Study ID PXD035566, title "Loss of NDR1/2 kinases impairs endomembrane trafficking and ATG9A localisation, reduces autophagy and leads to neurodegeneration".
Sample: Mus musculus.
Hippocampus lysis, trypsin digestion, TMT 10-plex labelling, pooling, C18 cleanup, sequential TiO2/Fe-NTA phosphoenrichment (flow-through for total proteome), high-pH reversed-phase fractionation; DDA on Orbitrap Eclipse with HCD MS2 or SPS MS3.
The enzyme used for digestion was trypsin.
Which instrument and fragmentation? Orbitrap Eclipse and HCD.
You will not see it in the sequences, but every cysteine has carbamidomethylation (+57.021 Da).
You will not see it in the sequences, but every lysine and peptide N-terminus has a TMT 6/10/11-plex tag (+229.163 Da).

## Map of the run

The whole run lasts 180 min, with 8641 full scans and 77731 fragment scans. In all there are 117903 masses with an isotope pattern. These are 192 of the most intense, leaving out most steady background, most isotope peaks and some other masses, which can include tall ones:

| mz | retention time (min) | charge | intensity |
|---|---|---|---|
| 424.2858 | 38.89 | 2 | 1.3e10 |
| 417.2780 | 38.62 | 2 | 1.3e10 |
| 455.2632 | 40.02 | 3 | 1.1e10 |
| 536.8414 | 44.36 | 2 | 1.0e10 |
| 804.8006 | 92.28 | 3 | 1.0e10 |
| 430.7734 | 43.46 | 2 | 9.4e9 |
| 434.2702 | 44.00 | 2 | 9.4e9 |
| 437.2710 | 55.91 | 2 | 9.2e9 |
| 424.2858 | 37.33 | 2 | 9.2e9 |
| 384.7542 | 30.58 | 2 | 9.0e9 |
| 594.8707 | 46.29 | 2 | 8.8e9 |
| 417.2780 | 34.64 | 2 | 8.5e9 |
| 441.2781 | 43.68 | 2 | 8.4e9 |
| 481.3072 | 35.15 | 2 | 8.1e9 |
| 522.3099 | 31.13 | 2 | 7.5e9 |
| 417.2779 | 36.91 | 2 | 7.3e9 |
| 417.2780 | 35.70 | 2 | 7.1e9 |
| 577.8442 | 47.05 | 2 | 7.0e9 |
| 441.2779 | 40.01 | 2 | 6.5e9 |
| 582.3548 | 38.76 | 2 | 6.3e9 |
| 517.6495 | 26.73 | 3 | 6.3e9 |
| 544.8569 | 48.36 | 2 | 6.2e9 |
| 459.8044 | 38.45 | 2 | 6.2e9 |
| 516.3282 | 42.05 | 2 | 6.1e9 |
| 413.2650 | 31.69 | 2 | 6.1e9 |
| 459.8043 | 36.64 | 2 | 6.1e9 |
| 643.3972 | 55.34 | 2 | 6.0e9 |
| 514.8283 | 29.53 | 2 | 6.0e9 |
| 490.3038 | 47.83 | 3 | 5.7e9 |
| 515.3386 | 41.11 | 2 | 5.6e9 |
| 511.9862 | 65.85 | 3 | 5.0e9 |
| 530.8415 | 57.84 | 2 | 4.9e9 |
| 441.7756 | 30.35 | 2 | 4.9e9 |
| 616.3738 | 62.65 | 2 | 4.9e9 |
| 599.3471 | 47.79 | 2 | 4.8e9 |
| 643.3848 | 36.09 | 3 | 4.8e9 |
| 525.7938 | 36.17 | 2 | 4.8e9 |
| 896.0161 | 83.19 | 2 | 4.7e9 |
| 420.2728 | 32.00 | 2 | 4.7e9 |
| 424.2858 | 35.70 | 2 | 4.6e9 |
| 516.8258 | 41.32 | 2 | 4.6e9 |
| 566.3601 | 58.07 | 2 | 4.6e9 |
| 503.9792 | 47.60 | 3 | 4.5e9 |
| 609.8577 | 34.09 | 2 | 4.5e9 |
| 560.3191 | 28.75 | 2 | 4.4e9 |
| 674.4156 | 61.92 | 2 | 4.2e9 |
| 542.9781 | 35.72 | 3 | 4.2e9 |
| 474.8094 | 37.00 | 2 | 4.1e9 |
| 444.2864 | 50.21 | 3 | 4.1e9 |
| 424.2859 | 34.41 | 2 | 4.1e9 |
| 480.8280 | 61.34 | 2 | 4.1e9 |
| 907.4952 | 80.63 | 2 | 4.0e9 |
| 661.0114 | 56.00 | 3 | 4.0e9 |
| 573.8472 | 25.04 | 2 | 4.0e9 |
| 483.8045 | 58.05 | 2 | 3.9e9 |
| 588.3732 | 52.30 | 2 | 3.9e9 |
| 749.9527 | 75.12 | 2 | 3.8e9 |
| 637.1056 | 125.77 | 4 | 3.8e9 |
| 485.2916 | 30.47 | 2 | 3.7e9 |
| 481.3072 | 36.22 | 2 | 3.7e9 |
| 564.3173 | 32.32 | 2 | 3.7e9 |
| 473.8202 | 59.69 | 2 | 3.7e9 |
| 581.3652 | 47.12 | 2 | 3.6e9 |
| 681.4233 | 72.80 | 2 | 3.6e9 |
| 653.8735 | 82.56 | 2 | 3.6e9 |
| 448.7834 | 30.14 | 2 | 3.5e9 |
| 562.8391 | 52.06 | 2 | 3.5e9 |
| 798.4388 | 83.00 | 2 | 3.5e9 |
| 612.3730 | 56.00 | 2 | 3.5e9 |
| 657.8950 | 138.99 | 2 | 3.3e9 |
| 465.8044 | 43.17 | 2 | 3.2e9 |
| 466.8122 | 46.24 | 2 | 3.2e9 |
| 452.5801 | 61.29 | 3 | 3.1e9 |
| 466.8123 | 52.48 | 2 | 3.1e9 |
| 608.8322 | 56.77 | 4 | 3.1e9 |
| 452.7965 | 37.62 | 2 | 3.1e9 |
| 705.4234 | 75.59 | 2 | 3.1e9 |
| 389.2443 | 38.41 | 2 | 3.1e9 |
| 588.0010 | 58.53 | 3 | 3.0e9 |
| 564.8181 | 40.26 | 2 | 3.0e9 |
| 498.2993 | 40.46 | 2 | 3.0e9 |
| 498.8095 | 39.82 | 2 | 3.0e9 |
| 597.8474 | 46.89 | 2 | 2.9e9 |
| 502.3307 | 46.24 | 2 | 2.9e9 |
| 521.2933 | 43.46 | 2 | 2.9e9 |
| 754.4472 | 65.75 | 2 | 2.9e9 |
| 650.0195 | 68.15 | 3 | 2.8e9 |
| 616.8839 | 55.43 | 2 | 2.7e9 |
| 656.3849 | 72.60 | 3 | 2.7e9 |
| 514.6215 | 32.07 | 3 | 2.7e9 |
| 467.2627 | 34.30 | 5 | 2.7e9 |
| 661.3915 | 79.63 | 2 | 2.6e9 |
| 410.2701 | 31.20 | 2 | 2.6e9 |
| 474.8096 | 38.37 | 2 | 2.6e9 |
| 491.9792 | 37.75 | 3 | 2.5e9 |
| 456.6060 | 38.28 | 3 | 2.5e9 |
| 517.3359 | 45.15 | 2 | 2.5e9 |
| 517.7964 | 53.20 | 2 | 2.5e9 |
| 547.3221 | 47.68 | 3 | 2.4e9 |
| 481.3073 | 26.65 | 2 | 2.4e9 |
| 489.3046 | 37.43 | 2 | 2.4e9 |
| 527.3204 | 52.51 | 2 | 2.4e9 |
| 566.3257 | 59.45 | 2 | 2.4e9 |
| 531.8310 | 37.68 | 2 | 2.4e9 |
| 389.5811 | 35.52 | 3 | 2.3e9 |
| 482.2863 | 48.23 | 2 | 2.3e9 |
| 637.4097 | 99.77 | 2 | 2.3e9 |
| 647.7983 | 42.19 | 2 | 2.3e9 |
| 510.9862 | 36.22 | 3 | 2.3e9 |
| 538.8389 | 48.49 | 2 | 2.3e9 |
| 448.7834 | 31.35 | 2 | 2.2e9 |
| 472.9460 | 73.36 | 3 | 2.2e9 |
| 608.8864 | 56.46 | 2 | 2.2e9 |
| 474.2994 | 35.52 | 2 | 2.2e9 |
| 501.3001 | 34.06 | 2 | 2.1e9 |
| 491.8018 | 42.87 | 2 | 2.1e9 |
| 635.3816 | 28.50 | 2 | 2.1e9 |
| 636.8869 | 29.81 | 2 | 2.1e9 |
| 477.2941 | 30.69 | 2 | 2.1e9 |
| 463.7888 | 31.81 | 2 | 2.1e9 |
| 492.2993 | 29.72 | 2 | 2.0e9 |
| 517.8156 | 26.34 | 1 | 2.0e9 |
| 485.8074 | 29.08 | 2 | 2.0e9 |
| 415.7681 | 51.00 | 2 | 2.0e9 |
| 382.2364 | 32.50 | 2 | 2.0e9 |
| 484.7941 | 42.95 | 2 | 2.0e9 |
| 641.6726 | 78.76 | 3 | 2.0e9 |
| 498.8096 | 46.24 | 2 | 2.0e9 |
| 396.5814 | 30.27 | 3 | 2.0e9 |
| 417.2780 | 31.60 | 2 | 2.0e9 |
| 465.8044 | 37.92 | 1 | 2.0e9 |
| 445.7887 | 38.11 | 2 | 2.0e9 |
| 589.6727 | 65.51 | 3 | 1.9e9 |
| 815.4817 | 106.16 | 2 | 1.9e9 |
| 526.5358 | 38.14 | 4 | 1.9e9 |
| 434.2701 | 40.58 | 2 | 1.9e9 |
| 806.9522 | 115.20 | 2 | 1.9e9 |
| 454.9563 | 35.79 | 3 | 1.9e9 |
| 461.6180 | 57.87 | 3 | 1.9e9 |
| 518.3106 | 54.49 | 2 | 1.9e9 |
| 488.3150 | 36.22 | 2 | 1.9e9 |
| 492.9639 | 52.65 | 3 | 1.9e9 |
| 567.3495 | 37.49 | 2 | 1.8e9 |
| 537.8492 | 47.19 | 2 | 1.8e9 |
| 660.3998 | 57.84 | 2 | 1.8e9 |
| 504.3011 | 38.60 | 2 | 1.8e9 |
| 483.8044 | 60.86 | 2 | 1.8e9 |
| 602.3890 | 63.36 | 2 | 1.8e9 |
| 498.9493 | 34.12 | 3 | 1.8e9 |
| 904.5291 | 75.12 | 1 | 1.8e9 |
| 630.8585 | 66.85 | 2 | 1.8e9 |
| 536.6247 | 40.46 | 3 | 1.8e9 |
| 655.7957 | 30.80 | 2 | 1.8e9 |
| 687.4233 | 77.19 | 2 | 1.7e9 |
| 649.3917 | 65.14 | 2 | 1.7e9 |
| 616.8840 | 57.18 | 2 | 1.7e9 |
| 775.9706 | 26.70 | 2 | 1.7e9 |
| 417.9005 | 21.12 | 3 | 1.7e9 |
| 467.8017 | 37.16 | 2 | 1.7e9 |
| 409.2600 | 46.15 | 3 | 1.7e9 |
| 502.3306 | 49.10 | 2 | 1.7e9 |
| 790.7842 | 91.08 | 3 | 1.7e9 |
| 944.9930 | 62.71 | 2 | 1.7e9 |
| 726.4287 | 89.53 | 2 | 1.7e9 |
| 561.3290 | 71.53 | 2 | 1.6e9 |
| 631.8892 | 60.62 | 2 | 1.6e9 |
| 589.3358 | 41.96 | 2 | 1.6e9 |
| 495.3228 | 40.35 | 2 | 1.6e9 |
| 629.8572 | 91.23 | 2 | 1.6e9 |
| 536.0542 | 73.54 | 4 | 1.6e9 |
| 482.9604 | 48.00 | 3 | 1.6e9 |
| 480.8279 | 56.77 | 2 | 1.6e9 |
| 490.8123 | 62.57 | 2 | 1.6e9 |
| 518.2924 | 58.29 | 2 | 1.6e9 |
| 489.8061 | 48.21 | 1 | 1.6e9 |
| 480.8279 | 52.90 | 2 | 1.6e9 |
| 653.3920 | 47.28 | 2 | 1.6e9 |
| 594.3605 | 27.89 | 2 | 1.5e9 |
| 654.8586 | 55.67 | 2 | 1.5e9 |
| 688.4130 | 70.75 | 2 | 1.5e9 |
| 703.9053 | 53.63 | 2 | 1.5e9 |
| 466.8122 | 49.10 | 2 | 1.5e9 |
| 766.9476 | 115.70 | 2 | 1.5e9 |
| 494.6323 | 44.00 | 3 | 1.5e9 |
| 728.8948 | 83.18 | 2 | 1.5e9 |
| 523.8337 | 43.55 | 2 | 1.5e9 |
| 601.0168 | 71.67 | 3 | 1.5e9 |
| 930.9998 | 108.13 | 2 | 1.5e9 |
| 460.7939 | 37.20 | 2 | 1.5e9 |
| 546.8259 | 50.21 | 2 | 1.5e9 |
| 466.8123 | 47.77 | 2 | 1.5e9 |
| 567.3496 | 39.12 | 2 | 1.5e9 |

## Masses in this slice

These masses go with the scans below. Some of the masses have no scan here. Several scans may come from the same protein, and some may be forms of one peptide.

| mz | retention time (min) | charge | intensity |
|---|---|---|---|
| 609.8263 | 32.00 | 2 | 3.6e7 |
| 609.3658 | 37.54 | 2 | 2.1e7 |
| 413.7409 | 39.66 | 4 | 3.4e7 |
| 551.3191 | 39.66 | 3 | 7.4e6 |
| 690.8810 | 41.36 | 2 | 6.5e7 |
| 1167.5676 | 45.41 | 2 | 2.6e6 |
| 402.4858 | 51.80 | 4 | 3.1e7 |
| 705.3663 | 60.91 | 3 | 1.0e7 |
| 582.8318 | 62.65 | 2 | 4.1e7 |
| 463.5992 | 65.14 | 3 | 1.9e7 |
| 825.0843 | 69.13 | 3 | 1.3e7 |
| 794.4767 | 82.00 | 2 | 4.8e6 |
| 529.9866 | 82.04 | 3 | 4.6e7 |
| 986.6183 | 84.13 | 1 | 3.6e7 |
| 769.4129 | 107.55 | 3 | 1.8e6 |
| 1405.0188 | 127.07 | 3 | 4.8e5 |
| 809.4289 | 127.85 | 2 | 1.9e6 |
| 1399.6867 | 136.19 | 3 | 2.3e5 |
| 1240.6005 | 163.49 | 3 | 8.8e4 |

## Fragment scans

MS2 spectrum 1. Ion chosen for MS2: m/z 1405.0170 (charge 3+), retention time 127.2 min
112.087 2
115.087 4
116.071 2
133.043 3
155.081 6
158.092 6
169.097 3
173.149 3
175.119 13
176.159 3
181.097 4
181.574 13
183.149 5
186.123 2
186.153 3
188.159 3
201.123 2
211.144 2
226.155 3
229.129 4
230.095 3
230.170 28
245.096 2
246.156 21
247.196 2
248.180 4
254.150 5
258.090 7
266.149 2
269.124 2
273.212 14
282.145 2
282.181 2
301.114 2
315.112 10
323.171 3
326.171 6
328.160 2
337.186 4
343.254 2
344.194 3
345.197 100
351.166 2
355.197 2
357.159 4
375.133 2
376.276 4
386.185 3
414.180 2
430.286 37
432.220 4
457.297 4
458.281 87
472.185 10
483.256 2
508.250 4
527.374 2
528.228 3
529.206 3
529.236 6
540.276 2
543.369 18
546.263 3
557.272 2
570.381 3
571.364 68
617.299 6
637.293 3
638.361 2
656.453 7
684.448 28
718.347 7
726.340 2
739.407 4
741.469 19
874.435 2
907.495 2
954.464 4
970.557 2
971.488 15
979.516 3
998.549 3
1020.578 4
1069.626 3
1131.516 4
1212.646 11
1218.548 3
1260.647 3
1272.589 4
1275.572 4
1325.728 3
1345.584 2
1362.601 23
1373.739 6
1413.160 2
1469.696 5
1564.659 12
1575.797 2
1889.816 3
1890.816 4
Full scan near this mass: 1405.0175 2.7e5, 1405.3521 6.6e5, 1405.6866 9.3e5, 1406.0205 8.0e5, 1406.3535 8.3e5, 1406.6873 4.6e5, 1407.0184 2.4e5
Top candidate: DLLLGPCVDLPM[Oxidation]TSREPALPLDSDSGSCPGVTANGEAR (high, 99%)
Source protein: Rho guanine nucleotide exchange factor 2 (Arhgef2, Q60875)
Fragment assignments:
112.087 → imm. R-NH3
133.043 → imm. C(cam)
155.081 → internal GP
158.092 → y1-NH3+
169.097 → internal PA
175.119 → y1+
183.149 → internal LP-CO
201.123 → internal VT
211.144 → internal LP
229.129 → y2-NH3+
230.095 → internal PC-CO
230.170 → whole tag
245.096 → internal PM[Oxidation]
246.156 → y2+
254.150 → internal PGV
258.090 → internal PC
282.181 → internal PAL
301.114 → internal NGE
315.112 → internal GPC
326.171 → internal DLP
345.197 → b1+
351.166 → y7-NH3++
355.197 → internal PGVT
357.159 → internal PCV
375.133 → internal CVD
414.180 → internal GPCV
430.286 → a2+
432.220 → y4+
458.281 → b2+
472.185 → internal PCVD
528.228 → internal PLDSD
529.236 → y5-NH3+
540.276 → internal PGVTAN
543.369 → a3+
546.263 → y5+
571.364 → b3+
617.299 → y6+
656.453 → a4+
684.448 → b4+
718.347 → y7+
741.469 → b5+
874.435 → y9+
954.464 → y10-NH3+
970.557 → a7+
971.488 → y10+
998.549 → b7+
1131.516 → y11+
1212.646 → b9+
1218.548 → y12+
1275.572 → y13+
1325.728 → b10+
1345.584 → y14-NH3+
1362.601 → y14+
1564.659 → y16+
1889.816 → y19+
1890.816 → y19+ 13C

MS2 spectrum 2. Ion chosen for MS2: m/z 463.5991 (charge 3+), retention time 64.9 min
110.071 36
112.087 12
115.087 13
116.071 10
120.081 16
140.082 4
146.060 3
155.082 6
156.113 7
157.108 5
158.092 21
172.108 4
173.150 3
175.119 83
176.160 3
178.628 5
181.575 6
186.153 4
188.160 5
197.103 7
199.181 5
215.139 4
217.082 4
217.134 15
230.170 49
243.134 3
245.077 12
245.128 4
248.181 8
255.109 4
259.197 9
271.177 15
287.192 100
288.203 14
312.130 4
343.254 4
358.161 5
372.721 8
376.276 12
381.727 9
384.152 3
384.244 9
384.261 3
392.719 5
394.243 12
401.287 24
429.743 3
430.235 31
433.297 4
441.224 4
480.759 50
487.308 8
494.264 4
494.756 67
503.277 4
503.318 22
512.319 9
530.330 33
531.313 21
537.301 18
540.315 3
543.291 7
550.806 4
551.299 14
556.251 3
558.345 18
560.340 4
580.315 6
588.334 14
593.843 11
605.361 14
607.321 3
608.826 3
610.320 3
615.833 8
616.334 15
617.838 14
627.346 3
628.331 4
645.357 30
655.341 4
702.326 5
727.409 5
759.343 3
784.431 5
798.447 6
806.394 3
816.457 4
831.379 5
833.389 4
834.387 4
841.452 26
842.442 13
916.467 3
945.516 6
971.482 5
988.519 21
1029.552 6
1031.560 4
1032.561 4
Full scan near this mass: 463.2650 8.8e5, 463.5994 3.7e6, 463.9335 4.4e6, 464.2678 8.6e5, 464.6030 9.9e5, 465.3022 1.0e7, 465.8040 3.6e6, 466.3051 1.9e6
Top candidate: GPFGRDELLR (high, 99%)
Source protein: Rho guanine nucleotide exchange factor 2 (Arhgef2, Q60875)
Fragment assignments:
112.087 → imm. R-NH3
120.081 → imm. F
157.108 → y1-H2O+
158.092 → y1-NH3+
175.119 → y1+
215.139 → internal EL-CO
217.082 → internal DE-CO
217.134 → internal PF-CO
230.170 → whole tag
243.134 → internal EL
245.077 → internal DE
245.128 → internal PF
259.197 → a1+
271.177 → y2-NH3+
287.192 → b1+
288.203 → y2+
358.161 → internal DEL
372.721 → b5++
384.244 → b2+
384.261 → y3-NH3+
392.719 → y6-NH3++
401.287 → y3+
429.743 → y7++
430.235 → b6++
494.756 → b7++
503.277 → y8++
503.318 → a3+
512.319 → y4-H2O+
530.330 → y4+
531.313 → b3+
543.291 → y9-NH3++
551.299 → b8++
560.340 → a4+
588.334 → b4+
627.346 → y5-H2O+
628.331 → y5-NH3+
645.357 → y5+
727.409 → b5-NH3+
784.431 → y6-NH3+
841.452 → b6-H2O+
842.442 → b6-NH3+
971.482 → b7-NH3+

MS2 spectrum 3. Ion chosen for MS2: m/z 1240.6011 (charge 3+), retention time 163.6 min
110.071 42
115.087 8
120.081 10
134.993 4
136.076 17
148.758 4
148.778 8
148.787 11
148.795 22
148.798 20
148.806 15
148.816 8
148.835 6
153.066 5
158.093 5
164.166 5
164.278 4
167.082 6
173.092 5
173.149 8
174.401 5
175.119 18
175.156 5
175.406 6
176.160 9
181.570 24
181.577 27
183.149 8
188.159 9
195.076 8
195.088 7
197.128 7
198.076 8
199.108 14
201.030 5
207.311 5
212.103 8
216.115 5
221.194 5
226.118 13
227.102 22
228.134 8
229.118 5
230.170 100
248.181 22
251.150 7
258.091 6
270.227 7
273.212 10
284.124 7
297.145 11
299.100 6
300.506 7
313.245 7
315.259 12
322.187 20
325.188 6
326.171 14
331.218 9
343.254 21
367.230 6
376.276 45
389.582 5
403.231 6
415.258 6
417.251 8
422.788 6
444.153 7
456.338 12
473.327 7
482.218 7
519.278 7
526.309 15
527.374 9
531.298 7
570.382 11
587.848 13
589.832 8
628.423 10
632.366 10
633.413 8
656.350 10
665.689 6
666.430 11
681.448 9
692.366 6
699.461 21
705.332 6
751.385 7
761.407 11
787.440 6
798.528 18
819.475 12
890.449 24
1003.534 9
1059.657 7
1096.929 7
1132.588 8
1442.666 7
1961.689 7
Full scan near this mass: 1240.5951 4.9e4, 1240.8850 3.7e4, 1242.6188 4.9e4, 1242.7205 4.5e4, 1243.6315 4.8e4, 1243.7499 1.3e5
Top candidate: TGMLEELQ[Deamidated]M[Oxidation]EPEVVQGLFPCVDELSDIHTR with an M+1 precursor (medium, 65%); TGMLEELQM[Oxidation]EPEVVQ[Deamidated]GLFPCVDELSDIHTR with an M+1 precursor (very low, 10%)
Source protein: Rho guanine nucleotide exchange factor 2 (Arhgef2, Q60875), if the peptide is right
Fragment assignments (best match):
110.071 → imm. H
120.081 → imm. F
158.093 → y1-NH3+
175.119 → y1+
230.170 → whole tag
331.218 → b1+
519.278 → b3+
526.309 → y4+
632.366 → b4+
761.407 → b5+
890.449 → b6+
1003.534 → b7+

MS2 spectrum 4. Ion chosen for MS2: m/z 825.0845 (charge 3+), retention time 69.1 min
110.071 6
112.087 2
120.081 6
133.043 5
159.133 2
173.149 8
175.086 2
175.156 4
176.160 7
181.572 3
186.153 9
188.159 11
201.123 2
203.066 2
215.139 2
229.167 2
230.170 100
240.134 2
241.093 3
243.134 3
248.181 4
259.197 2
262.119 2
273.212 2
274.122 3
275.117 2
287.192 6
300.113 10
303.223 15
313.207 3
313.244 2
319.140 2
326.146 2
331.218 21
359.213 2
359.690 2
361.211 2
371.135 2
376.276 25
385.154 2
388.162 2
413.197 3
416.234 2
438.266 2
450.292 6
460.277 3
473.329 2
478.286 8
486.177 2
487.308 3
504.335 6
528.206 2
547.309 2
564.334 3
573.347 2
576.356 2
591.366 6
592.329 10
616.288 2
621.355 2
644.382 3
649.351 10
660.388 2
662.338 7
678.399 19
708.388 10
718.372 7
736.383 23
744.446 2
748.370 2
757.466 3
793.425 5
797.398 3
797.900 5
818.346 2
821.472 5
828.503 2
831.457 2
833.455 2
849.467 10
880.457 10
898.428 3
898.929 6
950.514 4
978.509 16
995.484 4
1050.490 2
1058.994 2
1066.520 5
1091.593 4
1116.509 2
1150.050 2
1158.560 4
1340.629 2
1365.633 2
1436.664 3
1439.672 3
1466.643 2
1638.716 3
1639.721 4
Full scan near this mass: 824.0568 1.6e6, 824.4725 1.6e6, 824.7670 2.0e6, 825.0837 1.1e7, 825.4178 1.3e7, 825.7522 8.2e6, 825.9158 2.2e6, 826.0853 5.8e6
Top candidate: TFNGSIELCRADSDSSQK (high, 99%)
Source protein: Rho guanine nucleotide exchange factor 2 (Arhgef2, Q60875)
Fragment assignments:
112.087 → imm. R-NH3
120.081 → imm. F
133.043 → imm. C(cam)
201.123 → internal SI
203.066 → internal DS
215.139 → internal IE-CO
230.170 → whole tag
243.134 → internal IE
262.119 → internal FN
274.122 → internal LC
303.223 → a1+
319.140 → internal FNG
331.218 → b1+
376.276 → y1+
450.292 → a2+
460.277 → b2-H2O+
478.286 → b2+
487.308 → y2-NH3+
504.335 → y2+
564.334 → a3+
591.366 → y3+
592.329 → b3+
621.355 → a4+
649.351 → b4+
660.388 → y4-H2O+
678.399 → y4+
708.388 → a5+
718.372 → b5-H2O+
736.383 → b5+
748.370 → y11++
793.425 → y5+
797.398 → b12++
797.900 → b12++ 13C
821.472 → a6+
831.457 → b6-H2O+
849.467 → b6+
880.457 → y6+
898.428 → b14++
898.929 → b14++ 13C
950.514 → a7+
978.509 → b7+
995.484 → y7+
1066.520 → y8+
1091.593 → b8+
1365.633 → y10-NH3+

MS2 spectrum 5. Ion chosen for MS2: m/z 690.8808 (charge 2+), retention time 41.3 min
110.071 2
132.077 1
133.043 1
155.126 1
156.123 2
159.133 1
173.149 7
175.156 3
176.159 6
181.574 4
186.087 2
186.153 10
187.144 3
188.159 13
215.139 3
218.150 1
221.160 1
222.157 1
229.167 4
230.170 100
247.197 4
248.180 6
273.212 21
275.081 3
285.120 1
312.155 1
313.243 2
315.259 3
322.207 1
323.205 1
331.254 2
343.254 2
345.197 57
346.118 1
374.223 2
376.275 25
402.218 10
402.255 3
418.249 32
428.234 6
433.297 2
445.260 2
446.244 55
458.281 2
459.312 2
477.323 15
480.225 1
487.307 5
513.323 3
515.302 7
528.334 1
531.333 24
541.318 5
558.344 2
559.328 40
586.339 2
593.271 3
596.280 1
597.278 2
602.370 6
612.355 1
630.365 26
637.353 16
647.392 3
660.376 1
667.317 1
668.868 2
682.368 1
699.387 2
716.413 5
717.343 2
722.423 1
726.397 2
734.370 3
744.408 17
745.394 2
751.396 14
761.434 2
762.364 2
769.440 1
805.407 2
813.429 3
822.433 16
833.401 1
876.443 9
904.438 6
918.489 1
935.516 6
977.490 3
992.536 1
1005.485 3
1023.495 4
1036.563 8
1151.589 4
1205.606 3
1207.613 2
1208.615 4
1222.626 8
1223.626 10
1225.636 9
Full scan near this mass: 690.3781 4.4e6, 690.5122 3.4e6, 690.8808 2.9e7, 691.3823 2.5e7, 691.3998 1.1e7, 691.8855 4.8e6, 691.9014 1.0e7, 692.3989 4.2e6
Top candidate: DTLANCTK (high, 99%)
Source protein: Rho guanine nucleotide exchange factor 2 (Arhgef2, Q60875)
Fragment assignments:
133.043 → imm. C(cam)
186.087 → internal AN
187.144 → internal TL-CO
215.139 → internal TL
230.170 → whole tag
275.081 → internal NC
345.197 → b1+
346.118 → internal ANC
376.275 → y1+
418.249 → a2+
428.234 → b2-H2O+
446.244 → b2+
459.312 → y2-H2O+
477.323 → y2+
531.333 → a3+
541.318 → b3-H2O+
559.328 → b3+
602.370 → a4+
612.355 → b4-H2O+
630.365 → b4+
637.353 → y3+
682.368 → p-NH3++
716.413 → a5+
726.397 → b5-H2O+
734.370 → y4-NH3+
744.408 → b5+
751.396 → y4+
805.407 → y5-NH3+
822.433 → y5+
876.443 → a6+
904.438 → b6+
918.489 → y6-NH3+
935.516 → y6+
977.490 → a7+
1005.485 → b7+
1036.563 → y7+

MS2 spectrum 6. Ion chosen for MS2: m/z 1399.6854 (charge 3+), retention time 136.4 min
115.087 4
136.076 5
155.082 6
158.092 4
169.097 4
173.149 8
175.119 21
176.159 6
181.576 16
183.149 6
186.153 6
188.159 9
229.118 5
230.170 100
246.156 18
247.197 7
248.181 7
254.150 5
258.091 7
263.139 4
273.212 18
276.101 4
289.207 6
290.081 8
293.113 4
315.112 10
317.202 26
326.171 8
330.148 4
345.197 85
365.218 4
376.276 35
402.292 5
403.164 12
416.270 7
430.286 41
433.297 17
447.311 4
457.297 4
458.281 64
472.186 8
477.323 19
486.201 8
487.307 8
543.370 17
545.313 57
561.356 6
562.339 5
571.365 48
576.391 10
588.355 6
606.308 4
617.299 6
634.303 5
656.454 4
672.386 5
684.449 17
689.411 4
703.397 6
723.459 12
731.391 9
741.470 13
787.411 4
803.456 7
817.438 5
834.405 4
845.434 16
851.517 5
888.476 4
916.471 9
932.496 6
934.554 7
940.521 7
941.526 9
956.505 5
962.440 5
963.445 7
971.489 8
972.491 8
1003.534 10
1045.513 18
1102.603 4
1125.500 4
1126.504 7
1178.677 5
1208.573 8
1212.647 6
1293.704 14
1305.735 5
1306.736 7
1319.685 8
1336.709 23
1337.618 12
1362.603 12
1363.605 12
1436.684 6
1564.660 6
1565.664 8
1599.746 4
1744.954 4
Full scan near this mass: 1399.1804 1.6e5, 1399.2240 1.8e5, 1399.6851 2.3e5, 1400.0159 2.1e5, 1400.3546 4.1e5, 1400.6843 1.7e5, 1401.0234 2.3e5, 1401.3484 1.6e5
Relative to scan 1, this peptide measures about 15.99 Da lighter. Recurring here: that scan's b5+, b9+, y1+, y2+, y6+, y10+, y14+ and y16+.
Top candidate: DLLLGPCVDLPMTSREPALPLDSDSGSCPGVTANGEAR (fairly high, 90%)
Source protein: Rho guanine nucleotide exchange factor 2 (Arhgef2, Q60875)
Fragment assignments:
158.092 → y1-NH3+
175.119 → y1+
230.170 → whole tag
246.156 → y2+
254.150 → internal PGV
315.112 → internal GPC
317.202 → a1+
326.171 → internal DLP
330.148 → internal PMT
345.197 → b1+
430.286 → a2+
458.281 → b2+
472.186 → internal PCVD
543.370 → a3+
571.365 → b3+
617.299 → y6+
656.454 → a4+
684.449 → b4+
723.459 → b5-H2O+
741.470 → b5+
971.489 → y10+
972.491 → y10+ 13C
1212.647 → b9+
1362.603 → y14+
1363.605 → y14+ 13C
1564.660 → y16+
1565.664 → y16+ 13C

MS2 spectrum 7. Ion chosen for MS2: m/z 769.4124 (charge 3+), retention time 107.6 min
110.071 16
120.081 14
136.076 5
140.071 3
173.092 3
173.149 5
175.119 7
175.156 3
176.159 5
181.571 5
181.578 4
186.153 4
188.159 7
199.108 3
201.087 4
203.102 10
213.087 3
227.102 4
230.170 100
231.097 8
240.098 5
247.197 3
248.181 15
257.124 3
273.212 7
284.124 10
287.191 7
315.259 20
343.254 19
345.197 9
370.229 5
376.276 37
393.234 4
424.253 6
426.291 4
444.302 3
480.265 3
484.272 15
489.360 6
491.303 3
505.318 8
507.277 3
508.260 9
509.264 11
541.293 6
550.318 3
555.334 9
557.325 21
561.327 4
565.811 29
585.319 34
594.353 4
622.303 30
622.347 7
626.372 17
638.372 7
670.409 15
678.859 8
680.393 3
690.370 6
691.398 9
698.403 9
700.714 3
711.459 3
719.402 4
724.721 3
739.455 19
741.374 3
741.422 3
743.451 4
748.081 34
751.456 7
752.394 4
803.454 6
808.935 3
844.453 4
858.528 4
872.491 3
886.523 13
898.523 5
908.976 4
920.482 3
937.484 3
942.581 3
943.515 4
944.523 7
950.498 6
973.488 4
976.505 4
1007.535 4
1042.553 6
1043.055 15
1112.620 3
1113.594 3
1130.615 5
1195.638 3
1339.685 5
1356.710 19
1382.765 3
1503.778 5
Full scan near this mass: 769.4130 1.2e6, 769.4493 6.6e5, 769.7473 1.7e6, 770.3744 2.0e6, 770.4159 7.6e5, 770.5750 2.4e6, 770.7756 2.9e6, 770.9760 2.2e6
Top candidate: LM[Oxidation]EALFPEGPERWEK (high, 99%)
Source protein: Rho guanine nucleotide exchange factor 2 (Arhgef2, Q60875)
Fragment assignments:
120.081 → imm. F
230.170 → whole tag
284.124 → internal PEG
315.259 → a1+
343.254 → b1+
376.276 → y1+
424.253 → y4++
426.291 → b2-CH4SO+
480.265 → y5-NH3++
505.318 → y2+
555.334 → b3-CH4SO+
565.811 → y7++
626.372 → b4-CH4SO+
678.859 → y9++
690.370 → b4+
691.398 → y3+
739.455 → b5-CH4SO+
748.081 → p-CH4SO+++
752.394 → y10++
803.454 → b5+
808.935 → y11++
844.453 → y12++
886.523 → b6-CH4SO+
908.976 → y13++
973.488 → y14-H2O++
1112.620 → b8-CH4SO+
1113.594 → y7-NH3+
1130.615 → y7+
1339.685 → y9-NH3+
1356.710 → y9+
1503.778 → y10+

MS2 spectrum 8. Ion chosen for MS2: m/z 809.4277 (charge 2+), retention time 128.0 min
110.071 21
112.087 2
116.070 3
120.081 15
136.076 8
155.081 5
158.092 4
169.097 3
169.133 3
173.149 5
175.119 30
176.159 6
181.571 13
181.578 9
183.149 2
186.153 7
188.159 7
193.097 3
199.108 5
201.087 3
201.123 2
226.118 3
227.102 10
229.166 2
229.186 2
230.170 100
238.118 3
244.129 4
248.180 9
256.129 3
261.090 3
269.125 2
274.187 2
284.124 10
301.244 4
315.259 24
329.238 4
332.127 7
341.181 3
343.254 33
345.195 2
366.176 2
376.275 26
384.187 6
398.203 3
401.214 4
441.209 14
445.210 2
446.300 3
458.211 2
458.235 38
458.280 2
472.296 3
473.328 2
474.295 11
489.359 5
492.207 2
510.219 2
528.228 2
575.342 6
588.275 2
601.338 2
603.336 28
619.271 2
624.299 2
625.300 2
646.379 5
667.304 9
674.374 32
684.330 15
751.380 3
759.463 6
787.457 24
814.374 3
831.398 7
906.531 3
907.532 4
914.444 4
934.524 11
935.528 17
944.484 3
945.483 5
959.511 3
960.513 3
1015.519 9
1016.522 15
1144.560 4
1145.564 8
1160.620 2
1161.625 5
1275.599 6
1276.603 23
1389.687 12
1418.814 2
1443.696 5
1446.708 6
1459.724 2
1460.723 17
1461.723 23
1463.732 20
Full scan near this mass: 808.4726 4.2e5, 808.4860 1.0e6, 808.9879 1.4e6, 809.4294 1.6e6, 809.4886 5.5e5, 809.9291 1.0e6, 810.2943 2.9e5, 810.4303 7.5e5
Top candidate: LMEALFPEGPER (high, 99%)
Source protein: Rho guanine nucleotide exchange factor 2 (Arhgef2, Q60875)
Fragment assignments:
112.087 → imm. R-NH3
120.081 → imm. F
158.092 → y1-NH3+
175.119 → y1+
230.170 → whole tag
284.124 → internal PEG
315.259 → a1+
332.127 → internal MEA
343.254 → b1+
384.187 → y3-NH3+
401.214 → y3+
441.209 → y4-NH3+
445.210 → internal MEAL
446.300 → a2+
458.235 → y4+
474.295 → b2+
510.219 → internal PEGPE
575.342 → a3+
603.336 → b3+
646.379 → a4+
667.304 → y6-NH3+
674.374 → b4+
684.330 → y6+
759.463 → a5+
787.457 → b5+
814.374 → y7-NH3+
831.398 → y7+
906.531 → a6+
934.524 → b6+
944.484 → y8+
1015.519 → y9+
1144.560 → y10+
1160.620 → b8+
1275.599 → y11+

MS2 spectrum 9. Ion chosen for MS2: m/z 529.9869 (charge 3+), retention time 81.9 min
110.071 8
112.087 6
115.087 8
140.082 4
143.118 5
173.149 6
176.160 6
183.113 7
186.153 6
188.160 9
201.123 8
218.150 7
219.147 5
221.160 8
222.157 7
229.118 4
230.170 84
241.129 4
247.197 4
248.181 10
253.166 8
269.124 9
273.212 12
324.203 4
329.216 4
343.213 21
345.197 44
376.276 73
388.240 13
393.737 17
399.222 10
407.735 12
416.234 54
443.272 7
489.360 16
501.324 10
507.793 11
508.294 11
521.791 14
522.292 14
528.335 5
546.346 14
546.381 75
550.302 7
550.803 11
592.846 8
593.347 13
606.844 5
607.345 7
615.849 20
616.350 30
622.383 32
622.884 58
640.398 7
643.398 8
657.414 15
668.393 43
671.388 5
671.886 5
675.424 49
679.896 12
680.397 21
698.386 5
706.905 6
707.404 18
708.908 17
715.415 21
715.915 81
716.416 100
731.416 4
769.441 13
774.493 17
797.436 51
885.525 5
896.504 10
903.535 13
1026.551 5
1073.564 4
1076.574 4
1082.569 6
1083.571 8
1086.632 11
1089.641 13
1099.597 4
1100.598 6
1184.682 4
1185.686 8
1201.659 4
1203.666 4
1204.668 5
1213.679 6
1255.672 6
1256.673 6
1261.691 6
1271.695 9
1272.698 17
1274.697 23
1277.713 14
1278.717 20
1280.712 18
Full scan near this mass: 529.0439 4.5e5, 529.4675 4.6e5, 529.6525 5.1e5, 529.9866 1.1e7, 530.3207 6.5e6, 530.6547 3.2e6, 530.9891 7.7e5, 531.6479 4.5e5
Top candidate: DALREVEGLK (high, 99%)
Source protein: Rho guanine nucleotide exchange factor 2 (Arhgef2, Q60875)
Fragment assignments:
112.087 → imm. R-NH3
230.170 → whole tag
343.213 → b4++
345.197 → b1+
376.276 → y1+
388.240 → a2+
399.222 → b5-NH3++
407.735 → b5++
416.234 → b2+
489.360 → y2+
501.324 → a3+
521.791 → b7++
522.292 → b7++ 13C
546.381 → y3+
550.302 → b8++
606.844 → b9++
607.345 → b9++ 13C
622.383 → y9++
657.414 → y4-H2O+
668.393 → b4-NH3+
675.424 → y4+
774.493 → y5+
797.436 → b5-NH3+
885.525 → y6-H2O+
896.504 → b6-NH3+
903.535 → y6+
1082.569 → b8-NH3+
1083.571 → b8-NH3+ 13C
1099.597 → b8+
1100.598 → b8+ 13C

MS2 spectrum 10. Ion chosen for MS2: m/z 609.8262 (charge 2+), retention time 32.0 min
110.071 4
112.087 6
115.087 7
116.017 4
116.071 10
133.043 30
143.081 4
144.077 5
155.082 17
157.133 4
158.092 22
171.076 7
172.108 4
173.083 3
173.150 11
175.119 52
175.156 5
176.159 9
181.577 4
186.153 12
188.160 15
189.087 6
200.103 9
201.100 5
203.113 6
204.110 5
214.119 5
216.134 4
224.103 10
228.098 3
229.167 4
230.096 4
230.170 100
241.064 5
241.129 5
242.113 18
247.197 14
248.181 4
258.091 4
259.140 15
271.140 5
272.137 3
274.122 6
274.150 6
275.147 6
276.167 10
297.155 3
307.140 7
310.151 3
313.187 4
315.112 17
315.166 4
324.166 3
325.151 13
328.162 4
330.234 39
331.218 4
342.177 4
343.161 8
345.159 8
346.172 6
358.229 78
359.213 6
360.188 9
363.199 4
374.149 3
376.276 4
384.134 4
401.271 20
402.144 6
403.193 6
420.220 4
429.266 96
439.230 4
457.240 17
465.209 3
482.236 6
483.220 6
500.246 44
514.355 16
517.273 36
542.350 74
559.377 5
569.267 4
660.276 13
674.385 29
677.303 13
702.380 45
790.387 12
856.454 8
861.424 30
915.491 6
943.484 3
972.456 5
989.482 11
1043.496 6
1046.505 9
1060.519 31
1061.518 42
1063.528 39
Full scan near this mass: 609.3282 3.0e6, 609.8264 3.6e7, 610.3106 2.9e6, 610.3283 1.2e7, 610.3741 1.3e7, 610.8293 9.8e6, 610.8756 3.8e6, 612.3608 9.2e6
Top candidate: QALCPGSTR (high, 99%)
Source protein: Rho guanine nucleotide exchange factor 2 (Arhgef2, Q60875)
Fragment assignments:
112.087 → imm. R-NH3
133.043 → imm. C(cam)
155.082 → internal PG
158.092 → y1-NH3+
171.076 → internal ST-H2O
175.119 → y1+
189.087 → internal ST
224.103 → internal PGS-H2O
230.096 → internal CP-CO
230.170 → whole tag
242.113 → internal PGS
258.091 → internal CP
259.140 → y5++
274.122 → internal LC
276.167 → y2+
315.112 → internal CPG
330.234 → a1+
343.161 → internal PGST
345.159 → internal ALC
346.172 → y3-NH3+
358.229 → b1+
363.199 → y3+
401.271 → a2+
402.144 → internal CPGS
403.193 → y4-NH3+
420.220 → y4+
429.266 → b2+
500.246 → y5-NH3+
514.355 → a3+
517.273 → y5+
542.350 → b3+
660.276 → y6-NH3+
674.385 → a4+
677.303 → y6+
702.380 → b4+
790.387 → y7+
856.454 → b6+
861.424 → y8+
915.491 → a7+
943.484 → b7+

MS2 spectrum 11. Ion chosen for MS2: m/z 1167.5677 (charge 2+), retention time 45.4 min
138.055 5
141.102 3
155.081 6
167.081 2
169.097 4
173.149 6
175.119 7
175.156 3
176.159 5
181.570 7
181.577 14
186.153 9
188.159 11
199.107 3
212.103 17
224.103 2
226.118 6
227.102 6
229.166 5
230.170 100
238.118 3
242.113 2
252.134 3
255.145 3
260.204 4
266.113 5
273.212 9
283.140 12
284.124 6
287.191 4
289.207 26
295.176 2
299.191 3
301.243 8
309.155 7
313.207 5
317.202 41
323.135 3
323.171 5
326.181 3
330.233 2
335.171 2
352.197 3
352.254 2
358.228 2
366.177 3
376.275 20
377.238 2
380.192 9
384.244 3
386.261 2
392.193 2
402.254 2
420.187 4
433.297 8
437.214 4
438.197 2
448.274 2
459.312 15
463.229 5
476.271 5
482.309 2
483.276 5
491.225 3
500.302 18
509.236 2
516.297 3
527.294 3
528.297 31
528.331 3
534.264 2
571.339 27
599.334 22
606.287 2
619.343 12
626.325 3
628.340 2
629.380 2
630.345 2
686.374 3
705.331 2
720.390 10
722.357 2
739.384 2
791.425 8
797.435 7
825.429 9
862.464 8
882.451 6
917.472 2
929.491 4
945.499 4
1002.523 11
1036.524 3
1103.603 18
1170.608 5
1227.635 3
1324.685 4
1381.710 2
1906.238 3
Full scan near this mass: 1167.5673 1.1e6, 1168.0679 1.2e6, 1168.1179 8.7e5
Top candidate: SPNAPEGPGPAGM[Oxidation]AATCM[Oxidation]K (fairly high, 90%)
Source protein: Isoform 2 of 1-phosphatidylinositol 4,5-bisphosphate phosphodiesterase eta-2 (Plch2, A2AP18-2) (or a close relative)
Fragment assignments:
212.103 → internal GPG
226.118 → internal GPA
230.170 → whole tag
252.134 → internal PGP
266.113 → internal PEG-H2O
283.140 → internal PNA
284.124 → internal PEG
289.207 → a1+
309.155 → internal GPGP
317.202 → b1+
323.171 → internal PGPA
376.275 → y1+
380.192 → internal PNAP
386.261 → a2+
438.197 → internal PEGPG
459.312 → y2-CH4SO+
500.302 → a3+
509.236 → internal PNAPE
528.297 → b3+
571.339 → a4+
599.334 → b4+
619.343 → y3-CH4SO+
720.390 → y4-CH4SO+
791.425 → y5-CH4SO+
797.435 → a6+
825.429 → b6+
862.464 → y6-CH4SO+
882.451 → b7+
1036.524 → b9+

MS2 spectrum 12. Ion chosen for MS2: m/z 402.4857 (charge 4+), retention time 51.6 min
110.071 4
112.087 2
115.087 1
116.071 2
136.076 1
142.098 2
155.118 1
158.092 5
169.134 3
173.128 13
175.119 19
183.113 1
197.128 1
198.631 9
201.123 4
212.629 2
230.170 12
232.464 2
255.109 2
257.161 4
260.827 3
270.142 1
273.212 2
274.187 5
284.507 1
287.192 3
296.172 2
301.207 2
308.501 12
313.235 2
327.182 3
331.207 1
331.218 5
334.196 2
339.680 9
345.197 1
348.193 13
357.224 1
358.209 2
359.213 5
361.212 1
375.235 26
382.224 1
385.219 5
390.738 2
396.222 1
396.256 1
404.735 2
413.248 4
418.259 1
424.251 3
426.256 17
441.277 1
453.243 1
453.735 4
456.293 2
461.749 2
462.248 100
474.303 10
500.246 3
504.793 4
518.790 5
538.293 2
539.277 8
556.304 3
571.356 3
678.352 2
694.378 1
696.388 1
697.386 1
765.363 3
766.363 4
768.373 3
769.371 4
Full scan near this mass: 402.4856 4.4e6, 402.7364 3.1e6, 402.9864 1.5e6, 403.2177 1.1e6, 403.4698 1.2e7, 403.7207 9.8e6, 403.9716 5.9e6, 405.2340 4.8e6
Top candidate: GHDRLDLPVTVR (high, 99%)
Source protein: Rho guanine nucleotide exchange factor 2 (Arhgef2, Q60875)
Fragment assignments:
110.071 → imm. H
112.087 → imm. R-NH3
158.092 → y1-NH3+
169.134 → internal PV-CO
173.128 → internal VT-CO
175.119 → y1+
183.113 → internal VT-H2O
197.128 → internal PV
201.123 → internal VT
212.629 → b2++
230.170 → whole tag
232.464 → b4+++
257.161 → y2-NH3+
270.142 → b3++
274.187 → y2+
287.192 → b1+
308.501 → b6+++
339.680 → b4-NH3++
348.193 → b4++
357.224 → y3-H2O+
358.209 → y3-NH3+
375.235 → y3+
385.219 → internal DRL
396.222 → b5-NH3++
396.256 → a2+
404.735 → b5++
424.251 → b2+
453.243 → b6-H2O++
453.735 → b6-NH3++
456.293 → y4-H2O+
462.248 → b6++
474.303 → y4+
500.246 → internal DRLD
518.790 → b7++
539.277 → b3+
571.356 → y5+
678.352 → b4-NH3+

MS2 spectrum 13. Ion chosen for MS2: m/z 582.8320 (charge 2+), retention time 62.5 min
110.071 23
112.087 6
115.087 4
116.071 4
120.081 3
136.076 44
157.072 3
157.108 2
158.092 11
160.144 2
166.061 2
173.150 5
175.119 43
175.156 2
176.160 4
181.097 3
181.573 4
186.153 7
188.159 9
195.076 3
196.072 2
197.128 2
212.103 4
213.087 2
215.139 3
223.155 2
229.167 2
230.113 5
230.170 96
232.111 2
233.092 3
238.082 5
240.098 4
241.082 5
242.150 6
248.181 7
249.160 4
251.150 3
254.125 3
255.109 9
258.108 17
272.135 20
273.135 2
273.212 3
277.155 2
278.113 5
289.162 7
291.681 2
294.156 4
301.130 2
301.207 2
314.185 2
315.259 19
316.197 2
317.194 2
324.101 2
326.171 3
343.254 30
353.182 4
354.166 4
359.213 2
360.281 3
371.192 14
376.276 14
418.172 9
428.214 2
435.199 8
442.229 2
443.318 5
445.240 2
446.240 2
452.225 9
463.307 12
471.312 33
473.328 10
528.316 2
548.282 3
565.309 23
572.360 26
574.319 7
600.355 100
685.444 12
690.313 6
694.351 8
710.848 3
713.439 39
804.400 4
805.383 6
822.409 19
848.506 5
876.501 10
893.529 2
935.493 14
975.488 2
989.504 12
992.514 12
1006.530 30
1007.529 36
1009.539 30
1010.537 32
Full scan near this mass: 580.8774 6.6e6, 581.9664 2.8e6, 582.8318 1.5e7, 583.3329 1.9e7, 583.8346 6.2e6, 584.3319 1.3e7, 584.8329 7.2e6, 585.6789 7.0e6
Top candidate: LQEIYNR (high, 99%)
Source protein: Rho guanine nucleotide exchange factor 2 (Arhgef2, Q60875)
Fragment assignments:
112.087 → imm. R-NH3
136.076 → imm. Y
157.108 → y1-H2O+
158.092 → y1-NH3+
175.119 → y1+
230.113 → internal QE-CO
230.170 → whole tag
240.098 → internal QE-H2O
249.160 → internal IY-CO
258.108 → internal QE
272.135 → y2-NH3+
277.155 → internal IY
278.113 → internal YN
289.162 → y2+
315.259 → a1+
343.254 → b1+
353.182 → internal QEI-H2O
371.192 → internal QEI
435.199 → y3-NH3+
443.318 → a2+
452.225 → y3+
471.312 → b2+
548.282 → y4-NH3+
565.309 → y4+
572.360 → a3+
574.319 → p-NH3++
600.355 → b3+
685.444 → a4+
694.351 → y5+
713.439 → b4+
804.400 → y6-H2O+
805.383 → y6-NH3+
822.409 → y6+
848.506 → a5+
876.501 → b5+

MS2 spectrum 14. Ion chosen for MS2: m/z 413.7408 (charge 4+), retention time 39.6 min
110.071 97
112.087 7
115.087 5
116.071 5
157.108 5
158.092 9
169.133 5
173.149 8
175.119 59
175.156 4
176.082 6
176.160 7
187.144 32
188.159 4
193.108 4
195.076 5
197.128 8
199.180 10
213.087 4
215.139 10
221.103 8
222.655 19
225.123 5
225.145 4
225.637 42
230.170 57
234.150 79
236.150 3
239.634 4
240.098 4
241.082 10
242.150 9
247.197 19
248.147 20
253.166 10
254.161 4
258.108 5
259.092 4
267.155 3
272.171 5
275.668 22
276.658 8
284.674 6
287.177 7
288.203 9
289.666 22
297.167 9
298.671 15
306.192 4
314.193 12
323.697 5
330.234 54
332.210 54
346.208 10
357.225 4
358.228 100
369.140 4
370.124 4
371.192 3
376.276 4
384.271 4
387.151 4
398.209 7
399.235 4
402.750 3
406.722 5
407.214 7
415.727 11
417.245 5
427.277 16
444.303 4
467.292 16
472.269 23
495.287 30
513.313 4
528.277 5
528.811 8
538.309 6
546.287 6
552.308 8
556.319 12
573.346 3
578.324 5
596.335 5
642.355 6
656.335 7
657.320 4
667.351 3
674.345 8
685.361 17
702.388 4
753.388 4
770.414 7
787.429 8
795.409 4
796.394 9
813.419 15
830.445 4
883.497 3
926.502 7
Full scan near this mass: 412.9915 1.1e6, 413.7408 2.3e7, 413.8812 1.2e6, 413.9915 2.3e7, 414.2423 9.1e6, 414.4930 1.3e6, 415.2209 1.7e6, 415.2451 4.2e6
Top candidate: QHTLLQEELRR (high, 99%)
Source protein: Rho guanine nucleotide exchange factor 2 (Arhgef2, Q60875)
Fragment assignments:
110.071 → imm. H
112.087 → imm. R-NH3
157.108 → y1-H2O+
158.092 → y1-NH3+
175.119 → y1+
187.144 → internal TL-CO
197.128 → internal TL-H2O
215.139 → internal TL
222.655 → y3++
230.170 → whole tag
239.634 → b2-NH3++
240.098 → internal QE-H2O
241.082 → internal EE-H2O
242.150 → internal LQ
248.147 → b2++
258.108 → internal QE
259.092 → internal EE
287.177 → y4++
289.666 → b3-H2O++
298.671 → b3++
314.193 → y2-NH3+
330.234 → a1+
346.208 → b4-H2O++
358.228 → b1+
369.140 → internal QEE-H2O
371.192 → internal LQE
387.151 → internal QEE
399.235 → internal ELR
402.750 → b5-H2O++
406.722 → y6-H2O++
407.214 → y6-NH3++
415.727 → y6++
427.277 → y3-NH3+
444.303 → y3+
467.292 → a2+
472.269 → y7++
495.287 → b2+
528.277 → internal EELR
528.811 → y8++
556.319 → y4-NH3+
573.346 → y4+
578.324 → b3-H2O+
596.335 → b3+
685.361 → y5-NH3+
702.388 → y5+
813.419 → y6-NH3+
830.445 → y6+
926.502 → y7-NH3+

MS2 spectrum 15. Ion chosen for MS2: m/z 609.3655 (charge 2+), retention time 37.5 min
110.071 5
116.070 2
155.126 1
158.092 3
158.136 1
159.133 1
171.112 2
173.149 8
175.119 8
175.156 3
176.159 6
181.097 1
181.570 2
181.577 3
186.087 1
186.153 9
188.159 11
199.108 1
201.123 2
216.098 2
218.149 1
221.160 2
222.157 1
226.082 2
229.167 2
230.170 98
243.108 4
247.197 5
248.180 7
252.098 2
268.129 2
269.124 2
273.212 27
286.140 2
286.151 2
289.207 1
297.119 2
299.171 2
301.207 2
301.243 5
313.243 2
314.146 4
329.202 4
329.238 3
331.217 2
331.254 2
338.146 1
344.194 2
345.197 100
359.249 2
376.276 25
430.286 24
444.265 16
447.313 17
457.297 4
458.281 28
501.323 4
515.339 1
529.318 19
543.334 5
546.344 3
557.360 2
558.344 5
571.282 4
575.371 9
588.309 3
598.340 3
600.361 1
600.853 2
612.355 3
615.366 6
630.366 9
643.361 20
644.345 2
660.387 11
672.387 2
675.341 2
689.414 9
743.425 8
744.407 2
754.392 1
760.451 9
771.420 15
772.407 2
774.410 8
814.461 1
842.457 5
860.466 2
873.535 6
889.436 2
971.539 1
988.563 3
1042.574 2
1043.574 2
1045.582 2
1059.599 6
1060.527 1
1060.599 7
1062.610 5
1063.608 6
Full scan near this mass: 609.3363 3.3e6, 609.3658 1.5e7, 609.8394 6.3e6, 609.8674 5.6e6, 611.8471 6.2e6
Top candidate: DIANQAK (high, 99%)
Source protein: Rho guanine nucleotide exchange factor 2 (Arhgef2, Q60875)
Fragment assignments:
158.092 → internal AN-CO
186.087 → internal AN
230.170 → whole tag
243.108 → internal NQ
299.171 → internal IAN
314.146 → internal ANQ
345.197 → b1+
359.249 → y1-NH3+
376.276 → y1+
430.286 → a2+
447.313 → y2+
458.281 → b2+
501.323 → a3+
529.318 → b3+
557.360 → y3-H2O+
558.344 → y3-NH3+
575.371 → y3+
600.361 → p-H2O++
600.853 → p-NH3++
615.366 → a4+
643.361 → b4+
672.387 → y4-NH3+
689.414 → y4+
743.425 → y5-NH3+
754.392 → b5-NH3+
760.451 → y5+
771.420 → b5+
814.461 → a6+
842.457 → b6+
873.535 → y6+
Probable co-eluting peptide: VDVSPTSQR [z=2] - y1+ 175.119, b2+ 444.265, b3+ 543.334, y5+ 588.309, b4+ 630.366, y6+ 675.341, y7+ 774.410, y8+ 889.436

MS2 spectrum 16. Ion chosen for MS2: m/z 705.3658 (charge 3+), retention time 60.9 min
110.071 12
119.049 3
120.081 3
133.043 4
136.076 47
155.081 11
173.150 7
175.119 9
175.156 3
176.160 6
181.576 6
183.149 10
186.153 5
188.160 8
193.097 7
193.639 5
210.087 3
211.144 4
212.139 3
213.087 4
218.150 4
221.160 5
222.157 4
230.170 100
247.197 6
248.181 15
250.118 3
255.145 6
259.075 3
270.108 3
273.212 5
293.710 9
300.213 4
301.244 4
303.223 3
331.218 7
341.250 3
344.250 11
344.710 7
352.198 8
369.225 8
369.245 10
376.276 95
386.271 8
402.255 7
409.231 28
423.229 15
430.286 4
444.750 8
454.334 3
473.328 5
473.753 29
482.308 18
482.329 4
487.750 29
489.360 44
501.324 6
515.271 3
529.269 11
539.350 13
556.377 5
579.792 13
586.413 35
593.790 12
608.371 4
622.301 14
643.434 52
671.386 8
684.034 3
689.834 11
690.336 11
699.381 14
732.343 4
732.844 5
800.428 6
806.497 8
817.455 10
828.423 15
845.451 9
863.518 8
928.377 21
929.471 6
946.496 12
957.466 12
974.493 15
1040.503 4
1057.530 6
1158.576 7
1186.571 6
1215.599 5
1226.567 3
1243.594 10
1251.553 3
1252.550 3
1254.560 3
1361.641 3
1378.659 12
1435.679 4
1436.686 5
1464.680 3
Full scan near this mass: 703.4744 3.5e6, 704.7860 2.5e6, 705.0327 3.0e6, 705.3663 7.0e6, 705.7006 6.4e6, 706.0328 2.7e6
Top candidate: RLGCEEM[Oxidation]EGYGPLK with an M+1 precursor (fairly high, 90%)
Source protein: 3-phosphoinositide-dependent protein kinase 1 (Pdpk1, Q9Z2A0)
Fragment assignments:
133.043 → imm. C(cam)
136.076 → imm. Y
155.081 → internal GP
183.149 → internal PL-CO
193.639 → b1++
211.144 → internal PL
230.170 → whole tag
293.710 → y3++
376.276 → y1+
386.271 → b1+
423.229 → b5++
482.329 → b2-NH3+
487.750 → b6++
489.360 → y2+
539.350 → b3-NH3+
556.377 → b3+
586.413 → y3+
643.434 → y4+
690.336 → y10-H2O++
699.381 → b4-NH3+
806.497 → y5+
817.455 → a5+
828.423 → b5-NH3+
845.451 → b5+
863.518 → y6+
946.496 → a6+
957.466 → b6-NH3+
974.493 → b6+
1057.530 → b7-CH4SO+
1186.571 → b8-CH4SO+
1243.594 → b9-CH4SO+

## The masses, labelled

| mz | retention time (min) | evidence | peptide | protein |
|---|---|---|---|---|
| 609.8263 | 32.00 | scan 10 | QALCPGSTR | Arhgef2 |
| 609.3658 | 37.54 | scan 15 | DIANQAK | Arhgef2 |
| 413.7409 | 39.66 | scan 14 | QHTLLQEELRR | Arhgef2 |
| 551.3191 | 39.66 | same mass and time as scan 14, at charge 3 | QHTLLQEELRR | Arhgef2 |
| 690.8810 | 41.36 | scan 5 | DTLANCTK | Arhgef2 |
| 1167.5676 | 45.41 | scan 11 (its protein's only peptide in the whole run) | SPNAPEGPGPAGM[Oxidation]AATCM[Oxidation]K | Plch2 (or a close relative) (rests on one peptide) |
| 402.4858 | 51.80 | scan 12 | GHDRLDLPVTVR | Arhgef2 |
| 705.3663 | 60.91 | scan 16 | RLGCEEM[Oxidation]EGYGPLK with an M+1 precursor | Pdpk1 |
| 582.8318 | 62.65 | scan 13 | LQEIYNR | Arhgef2 |
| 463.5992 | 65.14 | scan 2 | GPFGRDELLR | Arhgef2 |
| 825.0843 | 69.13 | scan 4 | TFNGSIELCRADSDSSQK | Arhgef2 |
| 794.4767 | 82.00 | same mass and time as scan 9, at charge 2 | DALREVEGLK | Arhgef2 |
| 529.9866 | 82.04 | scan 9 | DALREVEGLK | Arhgef2 |
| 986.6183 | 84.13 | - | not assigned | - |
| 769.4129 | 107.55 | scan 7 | LM[Oxidation]EALFPEGPERWEK | Arhgef2 |
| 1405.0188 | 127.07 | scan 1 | DLLLGPCVDLPM[Oxidation]TSREPALPLDSDSGSCPGVTANGEAR | Arhgef2 |
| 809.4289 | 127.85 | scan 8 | LMEALFPEGPER | Arhgef2 |
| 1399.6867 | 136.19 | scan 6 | DLLLGPCVDLPMTSREPALPLDSDSGSCPGVTANGEAR | Arhgef2 |
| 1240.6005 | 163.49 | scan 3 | TGMLEELQ[Deamidated]M[Oxidation]EPEVVQGLFPCVDELSDIHTR with an M+1 precursor (uncertain) | Arhgef2, if the peptide is right |

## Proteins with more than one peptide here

- Scans 1, 2, 4, 5, 6, 7, 8, 9, 10, 12, 13, 14 and 15: 12 peptides of Rho guanine nucleotide exchange factor 2 (Arhgef2, Q60875). These scans cover residues 81-88, 304-312, 443-449, 462-471, 531-537, 658-723, 761-775, 809-819 and 904-915 of its 985 residues. Scan 3 may belong here too.